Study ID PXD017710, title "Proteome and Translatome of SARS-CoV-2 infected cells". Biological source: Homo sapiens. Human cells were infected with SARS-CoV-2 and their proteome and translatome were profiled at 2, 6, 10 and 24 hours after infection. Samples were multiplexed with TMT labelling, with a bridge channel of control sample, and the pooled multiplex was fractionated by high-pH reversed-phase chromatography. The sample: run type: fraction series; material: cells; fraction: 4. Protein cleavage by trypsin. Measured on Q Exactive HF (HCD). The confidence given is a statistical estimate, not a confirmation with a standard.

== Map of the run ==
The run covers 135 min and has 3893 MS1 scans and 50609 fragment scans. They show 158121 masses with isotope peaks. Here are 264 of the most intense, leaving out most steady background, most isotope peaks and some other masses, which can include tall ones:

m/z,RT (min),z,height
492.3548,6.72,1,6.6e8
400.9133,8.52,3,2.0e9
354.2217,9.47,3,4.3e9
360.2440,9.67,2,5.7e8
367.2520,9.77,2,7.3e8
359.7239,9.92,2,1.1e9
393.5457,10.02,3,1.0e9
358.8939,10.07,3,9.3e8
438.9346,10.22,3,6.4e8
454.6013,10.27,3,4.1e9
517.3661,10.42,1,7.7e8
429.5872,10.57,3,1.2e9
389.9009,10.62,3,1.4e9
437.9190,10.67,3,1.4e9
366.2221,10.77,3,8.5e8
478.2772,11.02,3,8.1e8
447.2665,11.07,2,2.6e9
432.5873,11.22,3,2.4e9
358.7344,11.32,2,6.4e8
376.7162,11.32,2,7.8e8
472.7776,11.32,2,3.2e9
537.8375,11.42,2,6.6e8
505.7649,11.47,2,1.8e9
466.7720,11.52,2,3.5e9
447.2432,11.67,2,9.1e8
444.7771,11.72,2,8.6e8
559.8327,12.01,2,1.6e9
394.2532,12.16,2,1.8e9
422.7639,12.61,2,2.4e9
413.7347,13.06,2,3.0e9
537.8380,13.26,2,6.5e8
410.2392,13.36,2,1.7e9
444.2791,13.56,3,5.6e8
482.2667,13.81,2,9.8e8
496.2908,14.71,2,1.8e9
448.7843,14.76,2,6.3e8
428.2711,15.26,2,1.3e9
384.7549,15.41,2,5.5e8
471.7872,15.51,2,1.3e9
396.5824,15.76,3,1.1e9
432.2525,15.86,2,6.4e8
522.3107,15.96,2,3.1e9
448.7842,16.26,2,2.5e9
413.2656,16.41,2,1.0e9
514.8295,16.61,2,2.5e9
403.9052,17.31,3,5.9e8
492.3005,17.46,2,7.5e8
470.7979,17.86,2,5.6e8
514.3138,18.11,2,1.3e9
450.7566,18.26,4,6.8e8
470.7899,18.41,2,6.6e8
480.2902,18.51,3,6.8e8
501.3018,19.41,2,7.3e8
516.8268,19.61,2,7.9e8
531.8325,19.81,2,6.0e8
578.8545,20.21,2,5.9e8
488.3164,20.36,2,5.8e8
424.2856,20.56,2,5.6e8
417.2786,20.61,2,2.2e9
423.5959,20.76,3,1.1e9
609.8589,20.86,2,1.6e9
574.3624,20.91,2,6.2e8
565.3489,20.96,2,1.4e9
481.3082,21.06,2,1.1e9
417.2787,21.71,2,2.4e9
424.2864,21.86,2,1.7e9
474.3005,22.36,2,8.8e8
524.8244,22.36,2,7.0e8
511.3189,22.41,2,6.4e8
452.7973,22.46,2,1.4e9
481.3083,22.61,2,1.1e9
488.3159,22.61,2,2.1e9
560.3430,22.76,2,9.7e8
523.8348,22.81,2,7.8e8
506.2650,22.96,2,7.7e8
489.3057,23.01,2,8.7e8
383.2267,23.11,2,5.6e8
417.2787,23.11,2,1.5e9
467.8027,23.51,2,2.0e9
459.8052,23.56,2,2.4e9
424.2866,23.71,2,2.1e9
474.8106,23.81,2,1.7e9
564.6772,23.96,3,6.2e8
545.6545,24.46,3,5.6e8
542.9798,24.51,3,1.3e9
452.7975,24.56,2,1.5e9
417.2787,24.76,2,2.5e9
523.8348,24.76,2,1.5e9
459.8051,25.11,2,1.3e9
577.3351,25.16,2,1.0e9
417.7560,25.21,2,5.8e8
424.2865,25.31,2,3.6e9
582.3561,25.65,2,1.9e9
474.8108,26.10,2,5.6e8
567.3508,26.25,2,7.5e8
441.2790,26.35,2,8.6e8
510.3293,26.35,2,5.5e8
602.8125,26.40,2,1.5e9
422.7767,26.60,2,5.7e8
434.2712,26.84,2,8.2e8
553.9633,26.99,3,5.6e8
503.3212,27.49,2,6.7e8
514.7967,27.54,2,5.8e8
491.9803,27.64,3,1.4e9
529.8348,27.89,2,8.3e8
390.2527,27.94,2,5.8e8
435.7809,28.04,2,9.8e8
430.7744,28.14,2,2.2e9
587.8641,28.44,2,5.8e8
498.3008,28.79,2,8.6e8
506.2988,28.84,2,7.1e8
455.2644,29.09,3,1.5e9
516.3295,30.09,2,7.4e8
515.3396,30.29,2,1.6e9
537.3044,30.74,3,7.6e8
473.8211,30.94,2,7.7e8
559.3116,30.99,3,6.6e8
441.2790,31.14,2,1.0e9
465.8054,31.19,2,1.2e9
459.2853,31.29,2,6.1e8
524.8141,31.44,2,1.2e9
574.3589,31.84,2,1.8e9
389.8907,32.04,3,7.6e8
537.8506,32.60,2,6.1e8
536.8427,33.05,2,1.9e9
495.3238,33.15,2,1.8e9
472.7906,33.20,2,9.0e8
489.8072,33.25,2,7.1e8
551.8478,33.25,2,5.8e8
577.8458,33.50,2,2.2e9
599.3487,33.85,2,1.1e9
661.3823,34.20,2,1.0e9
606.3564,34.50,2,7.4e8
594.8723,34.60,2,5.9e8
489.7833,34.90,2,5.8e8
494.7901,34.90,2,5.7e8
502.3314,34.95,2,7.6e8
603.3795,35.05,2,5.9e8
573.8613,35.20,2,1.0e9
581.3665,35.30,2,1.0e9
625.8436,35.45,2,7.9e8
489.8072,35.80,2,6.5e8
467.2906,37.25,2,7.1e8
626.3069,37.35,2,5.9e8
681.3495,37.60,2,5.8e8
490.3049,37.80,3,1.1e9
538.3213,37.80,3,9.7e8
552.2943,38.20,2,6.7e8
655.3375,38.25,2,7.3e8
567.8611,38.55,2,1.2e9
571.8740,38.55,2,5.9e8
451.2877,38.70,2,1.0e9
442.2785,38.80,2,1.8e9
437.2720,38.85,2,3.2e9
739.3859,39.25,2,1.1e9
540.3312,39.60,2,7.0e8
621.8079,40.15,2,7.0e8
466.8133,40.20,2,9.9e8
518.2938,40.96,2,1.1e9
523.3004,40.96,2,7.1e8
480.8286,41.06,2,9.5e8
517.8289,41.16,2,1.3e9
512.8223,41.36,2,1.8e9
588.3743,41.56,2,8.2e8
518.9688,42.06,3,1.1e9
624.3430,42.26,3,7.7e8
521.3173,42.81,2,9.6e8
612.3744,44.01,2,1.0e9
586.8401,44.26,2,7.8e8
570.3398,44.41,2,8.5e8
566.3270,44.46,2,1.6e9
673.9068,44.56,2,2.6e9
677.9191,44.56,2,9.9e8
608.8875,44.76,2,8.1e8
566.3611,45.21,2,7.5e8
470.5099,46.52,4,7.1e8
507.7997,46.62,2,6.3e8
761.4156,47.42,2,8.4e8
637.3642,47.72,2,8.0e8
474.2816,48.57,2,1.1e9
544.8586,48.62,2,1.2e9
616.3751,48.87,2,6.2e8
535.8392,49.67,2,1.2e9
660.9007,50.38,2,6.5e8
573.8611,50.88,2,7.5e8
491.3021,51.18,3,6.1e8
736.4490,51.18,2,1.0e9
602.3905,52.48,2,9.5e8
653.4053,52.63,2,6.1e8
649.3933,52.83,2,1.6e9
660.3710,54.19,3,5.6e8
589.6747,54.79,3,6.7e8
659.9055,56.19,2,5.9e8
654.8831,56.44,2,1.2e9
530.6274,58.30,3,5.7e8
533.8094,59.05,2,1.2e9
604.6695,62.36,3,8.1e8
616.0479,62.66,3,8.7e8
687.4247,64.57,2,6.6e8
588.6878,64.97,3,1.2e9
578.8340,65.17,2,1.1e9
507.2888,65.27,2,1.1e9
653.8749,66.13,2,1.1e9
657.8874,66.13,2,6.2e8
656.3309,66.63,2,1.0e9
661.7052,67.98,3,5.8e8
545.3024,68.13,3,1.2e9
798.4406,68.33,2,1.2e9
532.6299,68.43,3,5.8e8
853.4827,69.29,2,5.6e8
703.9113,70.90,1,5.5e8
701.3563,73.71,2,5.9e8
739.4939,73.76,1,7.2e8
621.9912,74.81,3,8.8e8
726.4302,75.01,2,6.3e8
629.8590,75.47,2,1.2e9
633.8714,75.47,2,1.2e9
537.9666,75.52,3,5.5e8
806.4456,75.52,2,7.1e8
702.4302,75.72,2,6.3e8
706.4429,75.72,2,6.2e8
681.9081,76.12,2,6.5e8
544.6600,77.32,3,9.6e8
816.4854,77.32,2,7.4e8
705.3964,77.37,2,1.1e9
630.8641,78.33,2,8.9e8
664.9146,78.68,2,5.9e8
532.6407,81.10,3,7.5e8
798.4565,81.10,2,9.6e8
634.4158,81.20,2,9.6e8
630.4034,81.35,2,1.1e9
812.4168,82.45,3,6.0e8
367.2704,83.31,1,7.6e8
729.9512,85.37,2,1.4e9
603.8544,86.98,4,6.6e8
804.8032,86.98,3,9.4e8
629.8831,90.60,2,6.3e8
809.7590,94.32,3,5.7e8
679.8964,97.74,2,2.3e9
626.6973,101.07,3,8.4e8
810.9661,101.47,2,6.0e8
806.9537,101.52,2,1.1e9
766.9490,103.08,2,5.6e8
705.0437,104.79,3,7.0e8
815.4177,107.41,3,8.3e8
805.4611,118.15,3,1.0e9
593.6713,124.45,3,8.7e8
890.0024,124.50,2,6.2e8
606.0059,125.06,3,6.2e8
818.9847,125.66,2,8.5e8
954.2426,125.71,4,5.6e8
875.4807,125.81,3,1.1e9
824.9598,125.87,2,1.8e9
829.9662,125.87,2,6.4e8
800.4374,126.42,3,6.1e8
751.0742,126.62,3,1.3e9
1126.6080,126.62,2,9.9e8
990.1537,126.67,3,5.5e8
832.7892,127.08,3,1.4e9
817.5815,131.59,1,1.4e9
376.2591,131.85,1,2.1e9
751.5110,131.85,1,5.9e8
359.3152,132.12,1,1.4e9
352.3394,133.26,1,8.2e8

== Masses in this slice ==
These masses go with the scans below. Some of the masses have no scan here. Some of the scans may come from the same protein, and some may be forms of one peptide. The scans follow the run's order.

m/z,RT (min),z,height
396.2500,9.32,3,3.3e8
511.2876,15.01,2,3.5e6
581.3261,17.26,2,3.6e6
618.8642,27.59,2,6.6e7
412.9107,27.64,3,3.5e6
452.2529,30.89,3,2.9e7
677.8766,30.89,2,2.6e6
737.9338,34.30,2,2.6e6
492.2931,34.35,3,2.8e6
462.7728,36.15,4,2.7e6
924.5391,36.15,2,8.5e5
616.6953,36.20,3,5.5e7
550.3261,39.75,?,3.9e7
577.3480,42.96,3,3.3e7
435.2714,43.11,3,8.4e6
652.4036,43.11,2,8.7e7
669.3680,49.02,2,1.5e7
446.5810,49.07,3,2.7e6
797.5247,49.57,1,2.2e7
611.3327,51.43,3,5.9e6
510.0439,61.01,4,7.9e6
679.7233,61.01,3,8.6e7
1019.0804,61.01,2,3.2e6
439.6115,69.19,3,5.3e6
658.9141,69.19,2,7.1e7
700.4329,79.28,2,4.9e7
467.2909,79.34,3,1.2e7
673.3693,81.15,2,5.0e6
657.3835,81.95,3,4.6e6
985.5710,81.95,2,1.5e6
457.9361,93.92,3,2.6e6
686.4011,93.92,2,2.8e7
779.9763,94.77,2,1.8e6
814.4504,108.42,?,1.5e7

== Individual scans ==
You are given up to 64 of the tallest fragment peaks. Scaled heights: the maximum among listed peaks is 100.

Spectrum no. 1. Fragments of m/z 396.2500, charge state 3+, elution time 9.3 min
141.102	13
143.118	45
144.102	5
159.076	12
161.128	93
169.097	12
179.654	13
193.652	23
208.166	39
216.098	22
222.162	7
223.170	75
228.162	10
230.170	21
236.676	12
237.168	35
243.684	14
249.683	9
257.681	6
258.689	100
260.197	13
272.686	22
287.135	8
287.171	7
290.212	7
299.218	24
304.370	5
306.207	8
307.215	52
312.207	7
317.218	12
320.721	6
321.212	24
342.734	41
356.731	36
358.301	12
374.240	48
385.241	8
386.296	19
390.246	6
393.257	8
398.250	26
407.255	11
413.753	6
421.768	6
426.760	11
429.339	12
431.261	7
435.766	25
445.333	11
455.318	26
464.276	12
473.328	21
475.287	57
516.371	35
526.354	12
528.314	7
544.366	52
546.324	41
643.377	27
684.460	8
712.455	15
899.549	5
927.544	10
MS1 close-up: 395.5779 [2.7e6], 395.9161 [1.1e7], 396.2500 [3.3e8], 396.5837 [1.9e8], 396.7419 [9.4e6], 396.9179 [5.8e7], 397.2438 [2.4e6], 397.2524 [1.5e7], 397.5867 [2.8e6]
Ions assigned: no assignments
What it could be: unassigned

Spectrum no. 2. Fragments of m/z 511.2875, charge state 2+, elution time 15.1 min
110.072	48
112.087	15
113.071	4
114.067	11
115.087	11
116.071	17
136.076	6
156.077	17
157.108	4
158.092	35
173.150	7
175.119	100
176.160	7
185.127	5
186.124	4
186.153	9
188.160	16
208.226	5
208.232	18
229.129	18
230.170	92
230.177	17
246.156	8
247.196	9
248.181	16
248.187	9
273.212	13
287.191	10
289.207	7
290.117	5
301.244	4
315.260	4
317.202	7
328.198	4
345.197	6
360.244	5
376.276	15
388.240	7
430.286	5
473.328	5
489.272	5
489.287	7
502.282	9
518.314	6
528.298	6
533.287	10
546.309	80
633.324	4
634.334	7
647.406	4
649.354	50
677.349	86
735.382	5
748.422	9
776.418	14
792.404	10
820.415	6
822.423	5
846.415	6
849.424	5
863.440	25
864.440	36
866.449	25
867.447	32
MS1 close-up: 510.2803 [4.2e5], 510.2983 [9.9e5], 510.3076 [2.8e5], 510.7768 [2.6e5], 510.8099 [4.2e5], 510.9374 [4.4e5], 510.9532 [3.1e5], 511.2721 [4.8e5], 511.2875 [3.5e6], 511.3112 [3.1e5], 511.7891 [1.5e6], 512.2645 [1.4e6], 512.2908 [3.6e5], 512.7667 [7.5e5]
Ions assigned:
175.12,y1 +R
246.16,y2 +A
533.29,y5 +GMV
634.33,y6 +T
735.38,y7 +T
287.19,b1 +[+229.1629]-G
388.24,b2 +T
489.29,b3 +T
546.31,b4 +G
677.35,b5 +M
776.42,b6 +V
157.11,y1-H2O
158.09,y1-NH3
229.13,y2-NH3
328.20,y3-NH3
528.30,b4-H2O
360.24,a2
518.31,a4
649.35,a5
748.42,a6
502.28,p-H2O^2
290.12,int. TGM
112.09,imm(R-NH3)
230.17,whole tag
What it could be:
- [+229.1629]-GTTGMVAR (confidence 99%)
Source protein: DDB1- and CUL4-associated factor 6 (DCAF6, Q58WW2)

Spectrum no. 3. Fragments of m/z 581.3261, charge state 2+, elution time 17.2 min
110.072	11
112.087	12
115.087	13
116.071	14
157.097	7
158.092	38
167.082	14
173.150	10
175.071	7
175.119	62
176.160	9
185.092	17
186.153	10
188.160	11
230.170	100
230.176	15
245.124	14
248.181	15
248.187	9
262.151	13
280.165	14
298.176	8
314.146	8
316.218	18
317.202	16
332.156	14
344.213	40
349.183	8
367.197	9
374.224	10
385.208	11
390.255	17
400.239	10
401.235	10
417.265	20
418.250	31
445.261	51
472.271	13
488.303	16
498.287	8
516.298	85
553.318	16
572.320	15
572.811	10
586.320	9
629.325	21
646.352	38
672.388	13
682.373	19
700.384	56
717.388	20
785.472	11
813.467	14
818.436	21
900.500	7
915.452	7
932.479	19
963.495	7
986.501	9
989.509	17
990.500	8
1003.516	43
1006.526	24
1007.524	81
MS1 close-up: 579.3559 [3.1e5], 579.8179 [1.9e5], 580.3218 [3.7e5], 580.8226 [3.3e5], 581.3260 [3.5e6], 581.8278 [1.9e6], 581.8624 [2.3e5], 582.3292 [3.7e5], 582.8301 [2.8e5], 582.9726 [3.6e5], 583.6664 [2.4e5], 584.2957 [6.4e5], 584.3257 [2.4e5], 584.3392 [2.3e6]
Ions assigned:
175.12,y1 +R
262.15,y2 +S
349.18,y3 +S
646.35,y6 +PSL
717.39,y7 +A
818.44,y8 +T
344.21,b1 +[+229.1629]-N
445.26,b2 +T
516.30,b3 +A
700.38,b5 +PS
813.47,b6 +L
900.50,b7 +S
158.09,y1-NH3
245.12,y2-NH3
332.16,y3-NH3
629.33,y6-NH3
498.29,b3-H2O
682.37,b5-H2O
316.22,a1
417.27,a2
488.30,a3
672.39,a5
785.47,a6
572.32,p-H2O^2
572.81,p-NH3^2
157.10,int. PS-CO
167.08,int. PS-H2O
175.07,int. SS
185.09,int. PS
280.17,int. PSL-H2O
298.18,int. PSL
385.21,int. PSLS
112.09,imm(R-NH3)
230.17,whole tag
What it could be:
- [+229.1629]-NTAPSLSSR (confidence 99%)
Source protein: Chromodomain Y-like protein (CDYL, Q9Y232)

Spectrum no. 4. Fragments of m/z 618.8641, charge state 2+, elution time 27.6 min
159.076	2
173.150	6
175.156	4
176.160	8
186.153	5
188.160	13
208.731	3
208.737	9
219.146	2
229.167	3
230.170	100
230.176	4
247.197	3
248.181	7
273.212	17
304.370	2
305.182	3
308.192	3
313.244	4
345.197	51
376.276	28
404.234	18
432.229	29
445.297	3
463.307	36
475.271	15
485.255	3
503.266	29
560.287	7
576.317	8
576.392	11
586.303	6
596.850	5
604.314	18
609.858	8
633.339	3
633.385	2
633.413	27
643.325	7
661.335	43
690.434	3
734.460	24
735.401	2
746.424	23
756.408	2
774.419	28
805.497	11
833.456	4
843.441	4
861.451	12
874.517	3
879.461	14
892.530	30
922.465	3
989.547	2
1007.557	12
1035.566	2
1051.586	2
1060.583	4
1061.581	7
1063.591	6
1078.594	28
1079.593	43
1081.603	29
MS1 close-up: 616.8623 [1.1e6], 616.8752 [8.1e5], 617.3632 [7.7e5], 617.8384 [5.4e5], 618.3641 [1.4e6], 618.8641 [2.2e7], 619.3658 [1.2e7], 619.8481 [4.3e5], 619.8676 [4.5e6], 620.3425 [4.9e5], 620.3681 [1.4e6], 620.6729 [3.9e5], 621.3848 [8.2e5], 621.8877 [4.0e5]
Ions assigned:
376.28,y1 +K[+229.1629]
463.31,y2 +S
576.39,y3 +L
633.41,y4 +G
734.46,y5 +T
805.50,y6 +A
892.53,y7 +S
345.20,b1 +[+229.1629]-D
432.23,b2 +S
503.27,b3 +A
604.31,b4 +T
661.34,b5 +G
774.42,b6 +L
861.45,b7 +S
445.30,y2-H2O
874.52,y7-H2O
485.26,b3-H2O
586.30,b4-H2O
643.33,b5-H2O
756.41,b6-H2O
843.44,b7-H2O
404.23,a2
475.27,a3
576.32,a4
633.34,a5
746.42,a6
833.46,a7
609.86,p-H2O^2
159.08,int. SA
230.17,whole tag
What it could be:
- [+229.1629]-DSATGLSK[+229.1629] (confidence 99%)
Source protein: Splicing factor U2AF 65 kDa subunit (U2AF2, P26368)

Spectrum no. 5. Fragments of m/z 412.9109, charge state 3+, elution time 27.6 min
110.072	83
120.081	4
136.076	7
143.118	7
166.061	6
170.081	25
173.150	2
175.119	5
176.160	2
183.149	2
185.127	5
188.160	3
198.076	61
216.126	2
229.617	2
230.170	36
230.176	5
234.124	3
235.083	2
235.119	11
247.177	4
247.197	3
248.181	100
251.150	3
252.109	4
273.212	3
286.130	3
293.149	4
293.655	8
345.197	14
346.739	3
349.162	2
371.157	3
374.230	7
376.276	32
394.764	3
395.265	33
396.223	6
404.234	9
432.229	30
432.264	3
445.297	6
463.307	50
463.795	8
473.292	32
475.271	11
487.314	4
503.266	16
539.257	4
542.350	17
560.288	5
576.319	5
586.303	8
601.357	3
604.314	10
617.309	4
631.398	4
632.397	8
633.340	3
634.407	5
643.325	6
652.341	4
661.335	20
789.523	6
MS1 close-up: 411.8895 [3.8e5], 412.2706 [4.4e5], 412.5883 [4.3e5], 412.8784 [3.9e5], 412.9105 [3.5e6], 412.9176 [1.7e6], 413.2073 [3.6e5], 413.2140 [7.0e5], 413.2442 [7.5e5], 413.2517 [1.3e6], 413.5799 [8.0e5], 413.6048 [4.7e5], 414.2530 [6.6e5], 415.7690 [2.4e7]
The same neutral mass as scan 4, in a different charge state and at about the same time. The peaks in common include that scan's b1, b2, b3, b4, b5, y1 and y2.
Ions assigned:
376.28,y1 +K[+229.1629]
463.31,y2 +S
345.20,b1 +[+229.1629]-D
432.23,b2 +S
503.27,b3 +A
604.31,b4 +T
661.34,b5 +G
445.30,y2-H2O
586.30,b4-H2O
643.33,b5-H2O
404.23,a2
475.27,a3
576.32,a4
633.34,a5
230.17,whole tag
What it could be:
- [+229.1629]-DSATGLSK[+229.1629] (confidence 99%)
Source protein: Splicing factor U2AF 65 kDa subunit (U2AF2, P26368)

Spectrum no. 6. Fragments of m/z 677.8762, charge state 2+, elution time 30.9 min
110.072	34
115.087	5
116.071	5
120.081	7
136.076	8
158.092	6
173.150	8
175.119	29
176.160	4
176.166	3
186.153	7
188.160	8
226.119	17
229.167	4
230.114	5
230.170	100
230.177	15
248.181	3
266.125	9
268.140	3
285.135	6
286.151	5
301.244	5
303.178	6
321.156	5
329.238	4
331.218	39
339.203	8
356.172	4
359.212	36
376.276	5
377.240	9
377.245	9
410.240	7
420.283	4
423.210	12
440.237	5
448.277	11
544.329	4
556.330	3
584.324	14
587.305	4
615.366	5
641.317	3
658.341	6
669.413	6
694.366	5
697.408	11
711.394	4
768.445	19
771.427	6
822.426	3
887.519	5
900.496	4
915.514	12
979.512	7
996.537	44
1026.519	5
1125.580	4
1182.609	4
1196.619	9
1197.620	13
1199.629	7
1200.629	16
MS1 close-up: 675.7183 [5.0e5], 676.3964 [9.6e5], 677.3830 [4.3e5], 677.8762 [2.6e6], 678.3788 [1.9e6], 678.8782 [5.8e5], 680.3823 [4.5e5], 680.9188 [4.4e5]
Ions assigned:
175.12,y1 +R
303.18,y2 +Q
440.24,y3 +H
587.31,y4 +F
658.34,y5 +A
771.43,y6 +L
996.54,y8 +PQ
359.21,b1 +[+229.1629]-E
584.32,b3 +PQ
697.41,b4 +L
768.45,b5 +A
915.51,b6 +F
158.09,y1-NH3
286.15,y2-NH3
423.21,y3-NH3
641.32,y5-NH3
979.51,y8-NH3
331.22,a1
556.33,a3
669.41,a4
887.52,a6
226.12,int. PQ
266.13,int. HQ
285.14,int. FH
339.20,int. PQL
356.17,int. AFH
410.24,int. PQLA
694.37,int. PQLAFH
110.07,imm(H)
120.08,imm(F)
230.17,whole tag
What it could be:
- [+229.1629]-EPQLAFHQR (confidence 99%)
Source protein: 26S proteasome non-ATPase regulatory subunit 3 (PSMD3, O43242)

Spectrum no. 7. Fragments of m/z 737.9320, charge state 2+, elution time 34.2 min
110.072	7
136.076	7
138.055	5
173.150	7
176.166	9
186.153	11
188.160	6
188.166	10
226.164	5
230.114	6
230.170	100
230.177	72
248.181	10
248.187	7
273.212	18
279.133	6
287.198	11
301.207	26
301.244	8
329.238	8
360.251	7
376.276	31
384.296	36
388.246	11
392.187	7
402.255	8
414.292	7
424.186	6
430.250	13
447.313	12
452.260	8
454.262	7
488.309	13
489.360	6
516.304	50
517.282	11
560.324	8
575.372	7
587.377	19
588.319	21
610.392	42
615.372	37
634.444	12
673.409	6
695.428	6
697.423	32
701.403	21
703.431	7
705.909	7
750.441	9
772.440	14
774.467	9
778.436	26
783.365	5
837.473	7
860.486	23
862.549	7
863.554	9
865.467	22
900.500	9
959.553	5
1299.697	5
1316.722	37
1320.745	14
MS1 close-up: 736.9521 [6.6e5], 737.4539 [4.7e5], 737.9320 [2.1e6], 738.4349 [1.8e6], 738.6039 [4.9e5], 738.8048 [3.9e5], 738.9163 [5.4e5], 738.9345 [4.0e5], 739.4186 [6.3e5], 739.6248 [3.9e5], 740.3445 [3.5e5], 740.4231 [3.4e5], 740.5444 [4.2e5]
Ions assigned:
376.28,y1 +K[+229.1629]
447.31,y2 +A
575.37,y3 +Q
703.43,y4 +Q
774.47,y5 +A
301.21,b1 +[+229.1629]-A
430.25,b2 +E
517.28,b3 +S
588.32,b4 +A
701.40,b5 +L
772.44,b6 +A
900.50,b7 +Q
273.21,a1
402.26,a2
560.32,a4
673.41,a5
230.17,whole tag
What it could be:
- [+229.1629]-AESALAQQAK[+229.1629] (confidence 90%)
Source protein: Kinesin-like protein KIF2C (KIF2C, Q99661)

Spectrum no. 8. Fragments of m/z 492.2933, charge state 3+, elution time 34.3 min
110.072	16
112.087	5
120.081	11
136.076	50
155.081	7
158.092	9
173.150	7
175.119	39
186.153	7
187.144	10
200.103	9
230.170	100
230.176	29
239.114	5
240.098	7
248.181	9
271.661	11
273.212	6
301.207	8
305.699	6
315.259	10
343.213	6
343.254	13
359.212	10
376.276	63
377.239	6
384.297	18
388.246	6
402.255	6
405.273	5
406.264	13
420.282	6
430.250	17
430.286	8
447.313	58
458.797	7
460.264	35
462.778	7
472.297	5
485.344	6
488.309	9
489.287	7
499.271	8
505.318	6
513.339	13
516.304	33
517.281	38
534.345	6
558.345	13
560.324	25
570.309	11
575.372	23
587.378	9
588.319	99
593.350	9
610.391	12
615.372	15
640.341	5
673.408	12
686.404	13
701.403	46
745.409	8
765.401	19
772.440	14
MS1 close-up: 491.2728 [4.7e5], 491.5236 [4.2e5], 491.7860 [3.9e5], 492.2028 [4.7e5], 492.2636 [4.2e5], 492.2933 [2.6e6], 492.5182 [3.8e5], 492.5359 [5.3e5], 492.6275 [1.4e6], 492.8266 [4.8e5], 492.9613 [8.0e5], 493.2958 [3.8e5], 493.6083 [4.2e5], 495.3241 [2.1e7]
The same neutral mass as scan 7, in a different charge state and at about the same time. The peaks in common include that scan's b2, b3, b4, b5, b6, y1, y2 and y3.
Ions assigned:
376.28,y1 +K[+229.1629]
447.31,y2 +A
575.37,y3 +Q
301.21,b1 +[+229.1629]-A
430.25,b2 +E
517.28,b3 +S
588.32,b4 +A
701.40,b5 +L
772.44,b6 +A
430.29,y2-NH3
558.35,y3-NH3
686.40,y4-NH3
499.27,b3-H2O
570.31,b4-H2O
273.21,a1
402.26,a2
489.29,a3
560.32,a4
673.41,a5
230.17,whole tag
What it could be:
- [+229.1629]-AESALAQQAK[+229.1629] (confidence 99%)
Source protein: Kinesin-like protein KIF2C (KIF2C, Q99661)

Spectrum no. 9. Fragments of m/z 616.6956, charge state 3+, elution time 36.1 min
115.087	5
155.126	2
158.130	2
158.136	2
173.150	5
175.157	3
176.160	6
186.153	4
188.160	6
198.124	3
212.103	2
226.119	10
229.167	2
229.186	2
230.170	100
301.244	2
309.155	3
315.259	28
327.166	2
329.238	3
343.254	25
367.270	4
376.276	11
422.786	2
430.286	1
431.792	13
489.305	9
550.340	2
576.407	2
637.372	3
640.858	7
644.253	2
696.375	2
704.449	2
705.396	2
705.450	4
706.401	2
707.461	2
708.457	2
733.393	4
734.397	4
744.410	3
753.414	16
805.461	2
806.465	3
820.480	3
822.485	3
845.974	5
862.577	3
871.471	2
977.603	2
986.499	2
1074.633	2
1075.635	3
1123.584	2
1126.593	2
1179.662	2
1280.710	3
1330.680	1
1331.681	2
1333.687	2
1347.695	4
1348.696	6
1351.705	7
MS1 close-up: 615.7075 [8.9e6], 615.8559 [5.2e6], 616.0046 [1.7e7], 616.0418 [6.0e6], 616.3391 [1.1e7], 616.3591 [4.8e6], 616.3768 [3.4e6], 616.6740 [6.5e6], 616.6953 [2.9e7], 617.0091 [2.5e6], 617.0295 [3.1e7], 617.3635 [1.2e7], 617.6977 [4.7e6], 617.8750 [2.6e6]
Ions assigned:
376.28,y1 +K[+229.1629]
367.27,y2^2 +K[+229.1629]
862.58,y3 +E
431.79,y3^2
977.60,y4 +D
489.31,y4^2
1179.66,y6 +SD
1280.71,y7 +T
640.86,y7^2
753.41,y9^2 +PQ
343.25,b1 +[+229.1629]-L
871.47,b6
986.50,b7 +D
422.79,y3-H2O^2
696.38,y8-NH3^2
744.41,y9-H2O^2
315.26,a1
309.16,int. PQT-H2O
327.17,int. PQT
644.25,int. PQTSDD
230.17,whole tag
What it could be:
- [+229.1629]-LPQTSDDEK[+229.1629]K[+229.1629] (confidence 99%)
Source protein: SRA stem-loop-interacting RNA-binding protein, mitochondrial (SLIRP, Q9GZT3)
Probably co-isolated: [+229.1629]-VTSSEPPNPASSSK[+229.1629], 3+, precursor 616.00. Ions: b2 430.29, y3 550.34, y4 637.37, b5 733.39, y6 805.46

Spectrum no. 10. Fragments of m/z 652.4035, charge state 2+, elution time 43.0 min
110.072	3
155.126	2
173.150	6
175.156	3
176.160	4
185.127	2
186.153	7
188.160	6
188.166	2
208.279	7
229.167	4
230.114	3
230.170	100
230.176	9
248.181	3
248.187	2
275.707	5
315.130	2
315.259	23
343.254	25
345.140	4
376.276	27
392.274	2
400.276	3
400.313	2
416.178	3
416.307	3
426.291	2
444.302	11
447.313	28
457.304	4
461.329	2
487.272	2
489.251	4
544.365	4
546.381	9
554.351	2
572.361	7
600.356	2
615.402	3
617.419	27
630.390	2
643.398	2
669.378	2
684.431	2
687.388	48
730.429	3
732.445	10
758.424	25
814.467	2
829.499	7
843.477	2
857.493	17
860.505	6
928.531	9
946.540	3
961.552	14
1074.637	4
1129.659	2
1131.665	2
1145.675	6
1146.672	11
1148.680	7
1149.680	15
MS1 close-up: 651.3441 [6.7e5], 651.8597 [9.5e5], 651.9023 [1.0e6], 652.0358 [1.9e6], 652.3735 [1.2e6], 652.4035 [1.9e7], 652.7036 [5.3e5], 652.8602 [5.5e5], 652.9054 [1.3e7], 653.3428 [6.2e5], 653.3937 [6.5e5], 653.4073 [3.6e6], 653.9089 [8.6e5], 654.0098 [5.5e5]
Ions assigned:
376.28,y1 +K[+229.1629]
447.31,y2 +A
546.38,y3 +V
617.42,y4 +A
732.45,y5 +D
860.51,y6 +Q
961.55,y7 +T
343.25,b1 +[+229.1629]-L
444.30,b2 +T
572.36,b3 +Q
687.39,b4 +D
758.42,b5 +A
857.49,b6 +V
928.53,b7 +A
843.48,y6-NH3
426.29,b2-H2O
554.35,b3-H2O
669.38,b4-H2O
315.26,a1
416.31,a2
544.37,a3
730.43,a5
829.50,a6
643.40,p-H2O^2
230.11,int. TQ
315.13,int. QDA
345.14,int. TQD
416.18,int. TQDA
230.17,whole tag
What it could be:
- [+229.1629]-LTQDAVAK[+229.1629] (confidence 99%)
Source protein: RNA transcription, translation and transport factor protein (RTRAF, Q9Y224)

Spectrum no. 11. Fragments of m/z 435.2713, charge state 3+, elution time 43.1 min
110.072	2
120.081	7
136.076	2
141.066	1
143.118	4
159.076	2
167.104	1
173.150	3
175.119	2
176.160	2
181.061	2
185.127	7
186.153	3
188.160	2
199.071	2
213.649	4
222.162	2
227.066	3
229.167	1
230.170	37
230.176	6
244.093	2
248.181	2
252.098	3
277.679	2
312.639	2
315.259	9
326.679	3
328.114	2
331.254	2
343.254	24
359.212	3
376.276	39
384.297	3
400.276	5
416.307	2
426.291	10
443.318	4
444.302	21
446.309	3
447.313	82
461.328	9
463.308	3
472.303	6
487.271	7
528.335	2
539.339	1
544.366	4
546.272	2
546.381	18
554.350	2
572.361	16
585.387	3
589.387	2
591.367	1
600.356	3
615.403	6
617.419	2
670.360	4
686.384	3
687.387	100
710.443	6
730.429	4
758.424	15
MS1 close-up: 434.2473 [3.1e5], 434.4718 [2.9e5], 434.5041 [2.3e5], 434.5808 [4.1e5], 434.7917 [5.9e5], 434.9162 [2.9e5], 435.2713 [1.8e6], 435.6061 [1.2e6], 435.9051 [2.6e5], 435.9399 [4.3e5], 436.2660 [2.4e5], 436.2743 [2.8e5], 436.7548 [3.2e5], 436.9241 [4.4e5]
The same neutral mass as scan 10, at another charge and at about the same time. The peaks in common include scan 10's b2, b3, b4, b5, y1, y2, y3 and y4.
Ions assigned:
376.28,y1 +K[+229.1629]
447.31,y2 +A
546.38,y3 +V
617.42,y4 +A
343.25,b1 +[+229.1629]-L
444.30,b2 +T
572.36,b3 +Q
687.39,b4 +D
758.42,b5 +A
426.29,b2-H2O
554.35,b3-H2O
670.36,b4-NH3
315.26,a1
416.31,a2
544.37,a3
730.43,a5
244.09,int. QD
230.17,whole tag
What it could be:
- [+229.1629]-LTQDAVAK[+229.1629] (confidence 99%)
Source protein: RNA transcription, translation and transport factor protein (RTRAF, Q9Y224)

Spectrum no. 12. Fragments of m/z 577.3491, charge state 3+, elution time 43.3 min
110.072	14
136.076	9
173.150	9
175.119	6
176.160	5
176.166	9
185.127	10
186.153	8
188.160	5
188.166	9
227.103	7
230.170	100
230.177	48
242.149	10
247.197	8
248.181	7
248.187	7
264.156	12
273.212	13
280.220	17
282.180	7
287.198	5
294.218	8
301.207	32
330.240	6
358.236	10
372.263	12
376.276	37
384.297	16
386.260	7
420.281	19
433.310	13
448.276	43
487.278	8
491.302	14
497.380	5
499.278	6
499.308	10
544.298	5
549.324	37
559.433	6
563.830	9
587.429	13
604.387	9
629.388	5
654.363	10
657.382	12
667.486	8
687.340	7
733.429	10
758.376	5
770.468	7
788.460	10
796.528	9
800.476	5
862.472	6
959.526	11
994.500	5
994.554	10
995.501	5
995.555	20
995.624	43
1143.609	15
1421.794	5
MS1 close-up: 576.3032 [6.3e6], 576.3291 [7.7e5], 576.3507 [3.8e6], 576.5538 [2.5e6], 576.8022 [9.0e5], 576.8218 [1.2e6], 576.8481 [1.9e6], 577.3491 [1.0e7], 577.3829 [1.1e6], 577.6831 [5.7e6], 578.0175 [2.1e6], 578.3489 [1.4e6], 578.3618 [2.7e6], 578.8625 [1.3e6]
Ions assigned:
376.28,y1 +K[+229.1629]
491.30,y2 +D
604.39,y3 +L
733.43,y4 +E
862.47,y5 +E
959.53,y6 +P
1143.61,y8 +PS
587.43,b1 +[+229.1629]-K[+229.1629]
294.22,b1^2
386.26,b3^2 +PS
499.31,b5^2 +PE
563.83,b6^2 +E
559.43,a1
230.17,whole tag
What it could be:
- [+229.1629]-K[+229.1629]PSPEELDK[+229.1629] (confidence 99%)
Source protein: Ubiquitin-associated domain-containing protein 1 (UBAC1, Q9BSL1)

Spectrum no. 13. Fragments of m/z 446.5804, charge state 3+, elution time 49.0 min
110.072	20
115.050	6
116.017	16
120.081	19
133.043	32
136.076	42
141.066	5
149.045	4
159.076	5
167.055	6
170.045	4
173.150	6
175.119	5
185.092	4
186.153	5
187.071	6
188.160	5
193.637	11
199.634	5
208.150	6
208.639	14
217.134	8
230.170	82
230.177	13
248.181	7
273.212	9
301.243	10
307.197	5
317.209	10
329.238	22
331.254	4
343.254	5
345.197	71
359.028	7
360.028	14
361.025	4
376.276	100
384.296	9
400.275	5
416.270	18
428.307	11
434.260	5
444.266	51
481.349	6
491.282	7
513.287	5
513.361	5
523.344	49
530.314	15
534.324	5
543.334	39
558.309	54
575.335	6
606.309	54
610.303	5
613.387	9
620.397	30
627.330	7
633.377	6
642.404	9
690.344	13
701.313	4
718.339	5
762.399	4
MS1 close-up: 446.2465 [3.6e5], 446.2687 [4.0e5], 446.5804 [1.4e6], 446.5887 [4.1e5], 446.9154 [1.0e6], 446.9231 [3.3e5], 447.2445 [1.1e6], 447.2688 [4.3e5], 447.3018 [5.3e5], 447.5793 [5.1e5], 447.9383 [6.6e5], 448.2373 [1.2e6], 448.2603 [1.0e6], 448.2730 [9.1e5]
Ions assigned:
376.28,y1 +K[+229.1629]
523.34,y2 +F
620.40,y3 +P
345.20,b1 +[+229.1629]-D
444.27,b2 +V
558.31,b3 +N
718.34,b4 +C[+57.0215]
701.31,b4-NH3
416.27,a2
530.31,a3
690.34,a4
120.08,imm(F)
133.04,imm(C(cam))
230.17,whole tag
What it could be:
- [+229.1629]-DVNC[+57.0215]PFK[+229.1629] (confidence 99%)
Source protein: RNA transcription, translation and transport factor protein (RTRAF, Q9Y224)

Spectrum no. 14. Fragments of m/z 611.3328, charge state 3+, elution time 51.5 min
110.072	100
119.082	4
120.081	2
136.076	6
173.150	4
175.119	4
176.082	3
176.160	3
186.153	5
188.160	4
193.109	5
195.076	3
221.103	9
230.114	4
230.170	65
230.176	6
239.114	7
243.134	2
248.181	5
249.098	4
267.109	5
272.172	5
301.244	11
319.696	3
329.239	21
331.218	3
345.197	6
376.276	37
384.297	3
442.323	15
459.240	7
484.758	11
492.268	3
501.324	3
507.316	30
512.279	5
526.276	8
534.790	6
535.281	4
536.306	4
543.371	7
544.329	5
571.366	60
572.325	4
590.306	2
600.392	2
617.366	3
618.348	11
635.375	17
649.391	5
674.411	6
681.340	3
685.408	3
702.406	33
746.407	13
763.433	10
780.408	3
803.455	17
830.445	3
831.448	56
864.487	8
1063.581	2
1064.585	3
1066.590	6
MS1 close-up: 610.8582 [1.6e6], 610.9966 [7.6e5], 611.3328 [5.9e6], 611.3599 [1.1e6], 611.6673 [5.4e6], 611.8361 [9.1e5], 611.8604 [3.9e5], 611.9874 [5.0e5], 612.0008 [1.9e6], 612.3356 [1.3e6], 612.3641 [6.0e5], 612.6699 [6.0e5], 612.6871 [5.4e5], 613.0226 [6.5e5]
Ions assigned:
376.28,y1 +K[+229.1629]
507.32,y2 +M
635.38,y3 +Q
763.43,y4 +Q
864.49,y5 +T
329.24,b1 +[+229.1629]-V
442.32,b2 +L
571.37,b3 +E
702.41,b4 +M
831.45,b5 +E
484.76,b6^2 +H
535.28,b7^2 +T
617.37,y3-H2O
618.35,y3-NH3
746.41,y4-NH3
492.27,y6-H2O^2
526.28,b7-H2O^2
590.31,b8-H2O^2
301.24,a1
543.37,a3
674.41,a4
803.46,a5
221.10,int. HT-H2O
230.11,int. TQ
239.11,int. HT
243.13,int. LE
249.10,int. EH-H2O
267.11,int. EH
110.07,imm(H)
230.17,whole tag
What it could be:
- [+229.1629]-VLEMEHTQQMK[+229.1629] (confidence 99%)
Source protein: Dysbindin (DTNBP1, Q96EV8)

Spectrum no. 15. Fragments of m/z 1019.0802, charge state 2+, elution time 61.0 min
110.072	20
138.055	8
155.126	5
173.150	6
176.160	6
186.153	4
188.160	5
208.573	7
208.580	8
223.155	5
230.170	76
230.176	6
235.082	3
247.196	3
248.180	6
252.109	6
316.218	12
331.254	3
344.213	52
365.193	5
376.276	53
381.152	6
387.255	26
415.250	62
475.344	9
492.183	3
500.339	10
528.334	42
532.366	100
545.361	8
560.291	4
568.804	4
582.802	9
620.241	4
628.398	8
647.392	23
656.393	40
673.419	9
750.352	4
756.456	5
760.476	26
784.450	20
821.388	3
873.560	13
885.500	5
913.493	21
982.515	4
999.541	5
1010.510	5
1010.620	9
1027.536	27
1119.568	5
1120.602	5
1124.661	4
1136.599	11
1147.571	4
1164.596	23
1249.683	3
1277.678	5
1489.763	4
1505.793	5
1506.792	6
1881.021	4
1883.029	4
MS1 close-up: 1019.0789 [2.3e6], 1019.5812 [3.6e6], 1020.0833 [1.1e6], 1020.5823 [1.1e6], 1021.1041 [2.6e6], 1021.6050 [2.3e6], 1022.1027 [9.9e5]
Ions assigned:
376.28,y1 +K[+229.1629]
475.34,y2 +V
532.37,y3 +G
647.39,y4 +D
760.48,y5 +I
873.56,y6 +I
1010.62,y7 +H
1124.66,y8 +N
344.21,b1 +[+229.1629]-N
415.25,b2 +A
528.33,b3 +L
656.39,b4 +Q
784.45,b5 +Q
913.49,b6 +E
1027.54,b7 +N
1164.60,b8 +H
582.80,b8^2
1277.68,b9 +I
1505.79,b11 +ID
1010.51,b7-NH3
1147.57,b8-NH3
316.22,a1
387.26,a2
500.34,a3
628.40,a4
756.46,a5
885.50,a6
999.54,a7
1136.60,a8
1249.68,a9
252.11,int. NH
365.19,int. NHI
381.15,int. ENH
110.07,imm(H)
230.17,whole tag
1506.79,b11 isotope
What it could be:
- [+229.1629]-NALQQENHIIDGVK[+229.1629] (confidence 99%)
Source protein: SRA stem-loop-interacting RNA-binding protein, mitochondrial (SLIRP, Q9GZT3)

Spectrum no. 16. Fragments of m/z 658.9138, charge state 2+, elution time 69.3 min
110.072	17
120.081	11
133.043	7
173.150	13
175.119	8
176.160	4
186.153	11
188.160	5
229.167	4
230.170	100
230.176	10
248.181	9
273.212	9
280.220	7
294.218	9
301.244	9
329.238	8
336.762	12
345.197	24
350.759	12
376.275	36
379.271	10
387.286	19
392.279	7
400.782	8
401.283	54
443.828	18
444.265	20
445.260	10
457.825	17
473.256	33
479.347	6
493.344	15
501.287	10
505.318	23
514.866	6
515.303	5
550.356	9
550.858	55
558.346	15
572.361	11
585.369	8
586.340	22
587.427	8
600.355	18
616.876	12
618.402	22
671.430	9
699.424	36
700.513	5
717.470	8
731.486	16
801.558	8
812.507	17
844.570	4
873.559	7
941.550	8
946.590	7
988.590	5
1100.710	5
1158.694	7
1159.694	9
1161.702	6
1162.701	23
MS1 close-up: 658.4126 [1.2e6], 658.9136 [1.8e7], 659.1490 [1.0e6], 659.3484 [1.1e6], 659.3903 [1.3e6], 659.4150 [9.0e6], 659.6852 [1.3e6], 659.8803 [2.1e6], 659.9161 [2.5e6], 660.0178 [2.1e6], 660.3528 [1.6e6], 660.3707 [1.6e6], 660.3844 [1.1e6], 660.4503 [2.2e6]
Ions assigned:
376.28,y1 +K[+229.1629]
505.32,y2 +E
618.40,y3 +L
717.47,y4 +V
873.56,y6 +GV
988.59,y7 +D
329.24,b1 +[+229.1629]-V
444.27,b2 +D
501.29,b3 +G
600.36,b4 +V
699.42,b5 +V
812.51,b6 +L
941.55,b7 +E
301.24,a1
572.36,a4
671.43,a5
230.17,whole tag
What it could be:
- [+229.1629]-VDGVVLEK[+229.1629] (confidence 90%)
- [+229.1629]-DQILLEK[+229.1629] (confidence 10%)
More than one peptide fits the precursor and some of the fragments.
Source protein: Prostaglandin F2 receptor negative regulator (PTGFRN, Q9P2B2)

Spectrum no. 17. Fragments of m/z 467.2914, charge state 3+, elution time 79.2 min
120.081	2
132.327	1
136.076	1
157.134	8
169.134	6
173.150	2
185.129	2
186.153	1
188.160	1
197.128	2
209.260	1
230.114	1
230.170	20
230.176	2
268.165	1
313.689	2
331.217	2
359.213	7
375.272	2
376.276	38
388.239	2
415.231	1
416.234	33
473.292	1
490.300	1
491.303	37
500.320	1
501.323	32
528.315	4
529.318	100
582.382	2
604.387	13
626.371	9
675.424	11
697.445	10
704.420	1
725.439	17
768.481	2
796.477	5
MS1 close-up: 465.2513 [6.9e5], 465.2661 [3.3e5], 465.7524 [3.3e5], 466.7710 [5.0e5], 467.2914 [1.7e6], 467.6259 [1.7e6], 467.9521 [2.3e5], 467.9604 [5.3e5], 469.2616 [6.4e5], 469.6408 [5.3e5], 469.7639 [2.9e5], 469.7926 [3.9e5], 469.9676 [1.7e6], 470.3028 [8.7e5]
Ions assigned:
376.28,y1 +K[+229.1629]
491.30,y2 +D
604.39,y3 +L
675.42,y4 +A
359.21,b1 +[+229.1629]-E
416.23,b2 +G
529.32,b3 +L
626.37,b4 +P
725.44,b5 +V
796.48,b6 +A
473.29,y2-H2O
331.22,a1
388.24,a2
501.32,a3
697.45,a5
768.48,a6
157.13,int. AL-CO
169.13,int. PV-CO
185.13,int. AL
197.13,int. PV
268.17,int. GLP
230.17,whole tag
What it could be:
- [+229.1629]-EGLPVALDK[+229.1629] (confidence 99%)
Source protein: RNA transcription, translation and transport factor protein (RTRAF, Q9Y224)

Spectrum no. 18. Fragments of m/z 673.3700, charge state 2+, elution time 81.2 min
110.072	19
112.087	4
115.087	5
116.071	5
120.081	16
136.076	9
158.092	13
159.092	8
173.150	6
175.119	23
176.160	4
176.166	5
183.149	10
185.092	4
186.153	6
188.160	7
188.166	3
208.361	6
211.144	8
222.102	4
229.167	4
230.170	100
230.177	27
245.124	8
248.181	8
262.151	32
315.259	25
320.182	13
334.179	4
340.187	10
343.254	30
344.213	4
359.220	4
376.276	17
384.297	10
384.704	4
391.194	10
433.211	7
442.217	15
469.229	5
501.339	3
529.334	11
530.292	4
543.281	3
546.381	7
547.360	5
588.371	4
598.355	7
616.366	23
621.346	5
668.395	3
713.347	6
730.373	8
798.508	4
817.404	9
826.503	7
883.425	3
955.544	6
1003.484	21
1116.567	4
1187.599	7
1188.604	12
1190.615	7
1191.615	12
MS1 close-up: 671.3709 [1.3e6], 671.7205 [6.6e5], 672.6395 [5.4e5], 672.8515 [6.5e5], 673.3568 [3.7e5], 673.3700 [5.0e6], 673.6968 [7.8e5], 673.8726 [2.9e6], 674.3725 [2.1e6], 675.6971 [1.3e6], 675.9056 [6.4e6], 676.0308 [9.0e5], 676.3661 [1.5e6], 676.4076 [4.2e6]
Ions assigned:
175.12,y1 +R
262.15,y2 +S
391.19,y3 +E
730.37,y6 +PLE
817.40,y7 +S
1003.48,y8 +W
343.25,b1 +[+229.1629]-I
529.33,b2 +W
616.37,b3 +S
826.50,b5 +PL
955.54,b6 +E
158.09,y1-NH3
245.12,y2-NH3
713.35,y6-NH3
598.36,b3-H2O
315.26,a1
501.34,a2
588.37,a3
798.51,a5
340.19,int. PLE
469.23,int. PLEE
112.09,imm(R-NH3)
159.09,imm(W)
230.17,whole tag
What it could be:
- [+229.1629]-IWSPLEESR (confidence 99%)
Source protein: DDB1- and CUL4-associated factor 6 (DCAF6, Q58WW2)

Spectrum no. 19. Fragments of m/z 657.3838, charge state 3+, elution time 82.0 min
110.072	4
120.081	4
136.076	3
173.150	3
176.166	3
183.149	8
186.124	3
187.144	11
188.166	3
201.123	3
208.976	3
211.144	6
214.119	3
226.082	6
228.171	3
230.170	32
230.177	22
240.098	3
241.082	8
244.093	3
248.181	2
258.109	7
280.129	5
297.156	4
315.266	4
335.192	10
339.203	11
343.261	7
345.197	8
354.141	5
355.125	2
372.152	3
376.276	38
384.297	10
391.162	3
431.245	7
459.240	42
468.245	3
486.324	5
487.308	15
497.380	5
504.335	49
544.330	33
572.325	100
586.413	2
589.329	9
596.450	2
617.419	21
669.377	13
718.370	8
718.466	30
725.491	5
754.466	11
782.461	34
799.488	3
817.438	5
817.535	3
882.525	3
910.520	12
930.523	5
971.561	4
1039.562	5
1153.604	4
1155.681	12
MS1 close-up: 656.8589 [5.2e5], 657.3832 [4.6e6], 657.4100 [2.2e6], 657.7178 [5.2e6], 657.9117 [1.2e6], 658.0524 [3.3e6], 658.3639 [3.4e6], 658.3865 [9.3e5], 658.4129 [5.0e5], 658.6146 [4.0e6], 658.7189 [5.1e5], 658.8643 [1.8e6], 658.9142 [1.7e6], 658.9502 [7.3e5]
Ions assigned:
376.28,y1 +K[+229.1629]
504.34,y2 +Q
617.42,y3 +I
718.47,y4 +T
817.54,y5 +V
345.20,b1 +[+229.1629]-D
459.24,b2 +N
572.33,b3 +L
669.38,b4 +P
782.46,b5 +L
910.52,b6 +Q
1039.56,b7 +E
1153.60,b8 +N
486.32,y2-H2O
487.31,y2-NH3
431.25,a2
544.33,a3
754.47,a5
882.53,a6
183.15,int. LP-CO
186.12,int. NV-CO
201.12,int. VT
211.14,int. LP
214.12,int. NV
226.08,int. EN-H2O
240.10,int. QE-H2O
244.09,int. EN
258.11,int. QE
339.20,int. PLQ
354.14,int. QEN-H2O
372.15,int. QEN
468.25,int. PLQE
230.17,whole tag
What it could be:
- [+229.1629]-DNLPLQENVTIQK[+229.1629] (confidence 99%)
Source protein: Kinesin-like protein KIF2C (KIF2C, Q99661)

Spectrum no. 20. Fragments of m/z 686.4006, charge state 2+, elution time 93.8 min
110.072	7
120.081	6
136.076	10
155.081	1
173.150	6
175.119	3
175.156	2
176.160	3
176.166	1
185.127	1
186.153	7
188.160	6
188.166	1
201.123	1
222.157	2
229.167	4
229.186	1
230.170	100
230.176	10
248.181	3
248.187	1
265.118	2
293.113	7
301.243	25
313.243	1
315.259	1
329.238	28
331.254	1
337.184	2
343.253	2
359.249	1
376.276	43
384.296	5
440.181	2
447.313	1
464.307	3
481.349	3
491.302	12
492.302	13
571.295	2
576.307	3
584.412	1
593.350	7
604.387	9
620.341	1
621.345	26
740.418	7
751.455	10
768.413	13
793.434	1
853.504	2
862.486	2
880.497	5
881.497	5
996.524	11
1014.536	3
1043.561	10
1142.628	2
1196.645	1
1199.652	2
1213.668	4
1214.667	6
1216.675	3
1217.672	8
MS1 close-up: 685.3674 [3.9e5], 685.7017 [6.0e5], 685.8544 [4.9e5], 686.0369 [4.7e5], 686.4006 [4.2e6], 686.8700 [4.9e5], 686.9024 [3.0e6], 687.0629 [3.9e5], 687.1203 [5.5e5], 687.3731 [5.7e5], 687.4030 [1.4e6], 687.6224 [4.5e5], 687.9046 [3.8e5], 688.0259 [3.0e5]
Ions assigned:
376.28,y1 +K[+229.1629]
491.30,y2 +D
604.39,y3 +L
751.46,y4 +F
880.50,y5 +E
1043.56,y6 +Y
329.24,b1 +[+229.1629]-V
492.30,b2 +Y
621.35,b3 +E
768.41,b4 +F
881.50,b5 +L
996.52,b6 +D
359.25,y1-NH3
862.49,y5-H2O
301.24,a1
464.31,a2
593.35,a3
740.42,a4
853.50,a5
265.12,int. YE-CO
293.11,int. YE
440.18,int. YEF
120.08,imm(F)
136.08,imm(Y)
230.17,whole tag
What it could be:
- [+229.1629]-VYEFLDK[+229.1629] (confidence 99%)
Source protein: 26S proteasome non-ATPase regulatory subunit 3 (PSMD3, O43242)

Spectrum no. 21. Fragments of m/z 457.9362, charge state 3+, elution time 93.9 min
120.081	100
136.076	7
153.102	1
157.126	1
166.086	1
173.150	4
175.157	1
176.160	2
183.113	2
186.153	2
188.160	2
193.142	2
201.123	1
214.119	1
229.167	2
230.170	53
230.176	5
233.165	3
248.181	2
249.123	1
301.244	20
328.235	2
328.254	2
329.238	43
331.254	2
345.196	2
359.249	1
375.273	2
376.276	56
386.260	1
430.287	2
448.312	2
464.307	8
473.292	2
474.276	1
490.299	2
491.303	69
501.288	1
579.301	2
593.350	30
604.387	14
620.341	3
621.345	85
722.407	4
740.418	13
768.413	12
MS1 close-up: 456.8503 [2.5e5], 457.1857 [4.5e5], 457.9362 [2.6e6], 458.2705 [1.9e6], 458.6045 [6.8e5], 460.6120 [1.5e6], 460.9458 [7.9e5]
The same neutral mass as scan 20, in a different charge state and at about the same time. Recurring here: scan 20's b1, b3, b4, y1, y2 and y3.
Ions assigned:
376.28,y1 +K[+229.1629]
491.30,y2 +D
604.39,y3 +L
329.24,b1 +[+229.1629]-V
621.35,b3 +YE
768.41,b4 +F
359.25,y1-NH3
473.29,y2-H2O
474.28,y2-NH3
301.24,a1
464.31,a2
593.35,a3
740.42,a4
120.08,imm(F)
136.08,imm(Y)
230.17,whole tag
What it could be:
- [+229.1629]-VYEFLDK[+229.1629] (confidence 98%)
Source protein: 26S proteasome non-ATPase regulatory subunit 3 (PSMD3, O43242)

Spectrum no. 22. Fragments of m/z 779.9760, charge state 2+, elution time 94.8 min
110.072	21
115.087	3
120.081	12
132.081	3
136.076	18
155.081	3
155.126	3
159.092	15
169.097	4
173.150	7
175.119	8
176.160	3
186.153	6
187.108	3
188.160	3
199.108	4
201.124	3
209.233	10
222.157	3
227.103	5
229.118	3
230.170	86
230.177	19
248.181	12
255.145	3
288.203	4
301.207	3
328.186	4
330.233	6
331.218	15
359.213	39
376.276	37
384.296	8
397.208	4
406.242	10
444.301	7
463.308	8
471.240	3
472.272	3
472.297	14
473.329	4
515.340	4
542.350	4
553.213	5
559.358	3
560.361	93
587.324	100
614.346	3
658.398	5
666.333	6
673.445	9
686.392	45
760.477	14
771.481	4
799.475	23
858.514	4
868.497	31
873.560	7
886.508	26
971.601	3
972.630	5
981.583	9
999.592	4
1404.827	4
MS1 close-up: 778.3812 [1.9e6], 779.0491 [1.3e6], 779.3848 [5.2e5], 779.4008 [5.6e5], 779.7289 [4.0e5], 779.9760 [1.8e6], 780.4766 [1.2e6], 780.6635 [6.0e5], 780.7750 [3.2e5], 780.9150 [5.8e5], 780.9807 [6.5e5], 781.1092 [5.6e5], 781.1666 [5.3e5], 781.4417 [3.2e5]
Ions assigned:
376.28,y1 +K[+229.1629]
463.31,y2 +S
560.36,y3 +P
673.45,y4 +I
760.48,y5 +S
873.56,y6 +I
972.63,y7 +V
359.21,b1 +[+229.1629]-E
472.30,b2 +I
587.32,b3 +D
686.39,b4 +V
799.48,b5 +I
886.51,b6 +S
999.59,b7 +I
542.35,y3-H2O
868.50,b6-H2O
981.58,b7-H2O
331.22,a1
444.30,a2
658.40,a4
771.48,a5
858.51,a6
971.60,a7
201.12,int. IS
229.12,int. ID
328.19,int. IDV
230.17,whole tag
What it could be:
- [+229.1629]-EIDVISIPSK[+229.1629] (confidence 99%)
Source protein: Kinesin-like protein KIF2C (KIF2C, Q99661)

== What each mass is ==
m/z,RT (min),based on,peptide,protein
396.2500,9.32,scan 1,unassigned,-
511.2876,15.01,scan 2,[+229.1629]-GTTGMVAR,DCAF6
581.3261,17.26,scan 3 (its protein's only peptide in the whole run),[+229.1629]-NTAPSLSSR,CDYL (rests on one peptide)
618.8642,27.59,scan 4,[+229.1629]-DSATGLSK[+229.1629],U2AF2
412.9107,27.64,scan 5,[+229.1629]-DSATGLSK[+229.1629],U2AF2
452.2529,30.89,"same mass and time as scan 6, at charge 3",[+229.1629]-EPQLAFHQR,PSMD3
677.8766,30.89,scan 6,[+229.1629]-EPQLAFHQR,PSMD3
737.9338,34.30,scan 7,[+229.1629]-AESALAQQAK[+229.1629],KIF2C
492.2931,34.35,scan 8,[+229.1629]-AESALAQQAK[+229.1629],KIF2C
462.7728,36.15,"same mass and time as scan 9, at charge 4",[+229.1629]-LPQTSDDEK[+229.1629]K[+229.1629],SLIRP
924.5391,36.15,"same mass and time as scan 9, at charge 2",[+229.1629]-LPQTSDDEK[+229.1629]K[+229.1629],SLIRP
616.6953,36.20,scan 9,[+229.1629]-LPQTSDDEK[+229.1629]K[+229.1629],SLIRP
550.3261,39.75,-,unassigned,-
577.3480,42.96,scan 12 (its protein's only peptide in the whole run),[+229.1629]-K[+229.1629]PSPEELDK[+229.1629],UBAC1 (rests on one peptide)
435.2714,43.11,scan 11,[+229.1629]-LTQDAVAK[+229.1629],RTRAF
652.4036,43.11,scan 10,[+229.1629]-LTQDAVAK[+229.1629],RTRAF
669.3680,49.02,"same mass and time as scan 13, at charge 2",[+229.1629]-DVNC[+57.0215]PFK[+229.1629],RTRAF
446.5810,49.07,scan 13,[+229.1629]-DVNC[+57.0215]PFK[+229.1629],RTRAF
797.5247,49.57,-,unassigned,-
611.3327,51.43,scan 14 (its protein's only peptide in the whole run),[+229.1629]-VLEMEHTQQMK[+229.1629],DTNBP1 (rests on one peptide)
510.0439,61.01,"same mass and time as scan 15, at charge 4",[+229.1629]-NALQQENHIIDGVK[+229.1629],SLIRP
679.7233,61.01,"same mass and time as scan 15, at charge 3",[+229.1629]-NALQQENHIIDGVK[+229.1629],SLIRP
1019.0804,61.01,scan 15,[+229.1629]-NALQQENHIIDGVK[+229.1629],SLIRP
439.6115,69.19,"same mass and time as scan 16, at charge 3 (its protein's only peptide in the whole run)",[+229.1629]-VDGVVLEK[+229.1629],PTGFRN (rests on one peptide)
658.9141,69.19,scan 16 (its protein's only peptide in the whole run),[+229.1629]-VDGVVLEK[+229.1629],PTGFRN (rests on one peptide)
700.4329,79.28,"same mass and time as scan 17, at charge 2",[+229.1629]-EGLPVALDK[+229.1629],RTRAF
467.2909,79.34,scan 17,[+229.1629]-EGLPVALDK[+229.1629],RTRAF
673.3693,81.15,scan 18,[+229.1629]-IWSPLEESR,DCAF6
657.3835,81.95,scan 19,[+229.1629]-DNLPLQENVTIQK[+229.1629],KIF2C
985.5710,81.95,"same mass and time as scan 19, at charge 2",[+229.1629]-DNLPLQENVTIQK[+229.1629],KIF2C
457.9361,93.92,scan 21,[+229.1629]-VYEFLDK[+229.1629],PSMD3
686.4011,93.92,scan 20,[+229.1629]-VYEFLDK[+229.1629],PSMD3
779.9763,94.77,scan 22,[+229.1629]-EIDVISIPSK[+229.1629],KIF2C
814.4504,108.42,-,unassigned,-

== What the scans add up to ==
- Scans 2 and 18: 2 peptides of DDB1- and CUL4-associated factor 6 (DCAF6, Q58WW2). These scans cover residues 236-243 and 787-795 of its 860 residues.
- Scans 6, 20 and 21: 2 peptides of 26S proteasome non-ATPase regulatory subunit 3 (PSMD3, O43242). These scans cover residues 217-223 and 471-479 of its 534 residues.
- Scans 7, 8, 19 and 22: 3 peptides of Kinesin-like protein KIF2C (KIF2C, Q99661). These scans cover residues 78-90, 277-286 and 683-692 of its 725 residues.
- Scans 9 and 15: 2 peptides of SRA stem-loop-interacting RNA-binding protein, mitochondrial (SLIRP, Q9GZT3). These scans cover residues 75-88 and 98-107 of its 109 residues.
- Scans 10, 11, 13 and 17: 3 peptides of RNA transcription, translation and transport factor protein (RTRAF, Q9Y224). These scans cover residues 66-72, 164-171 and 177-185 of its 244 residues.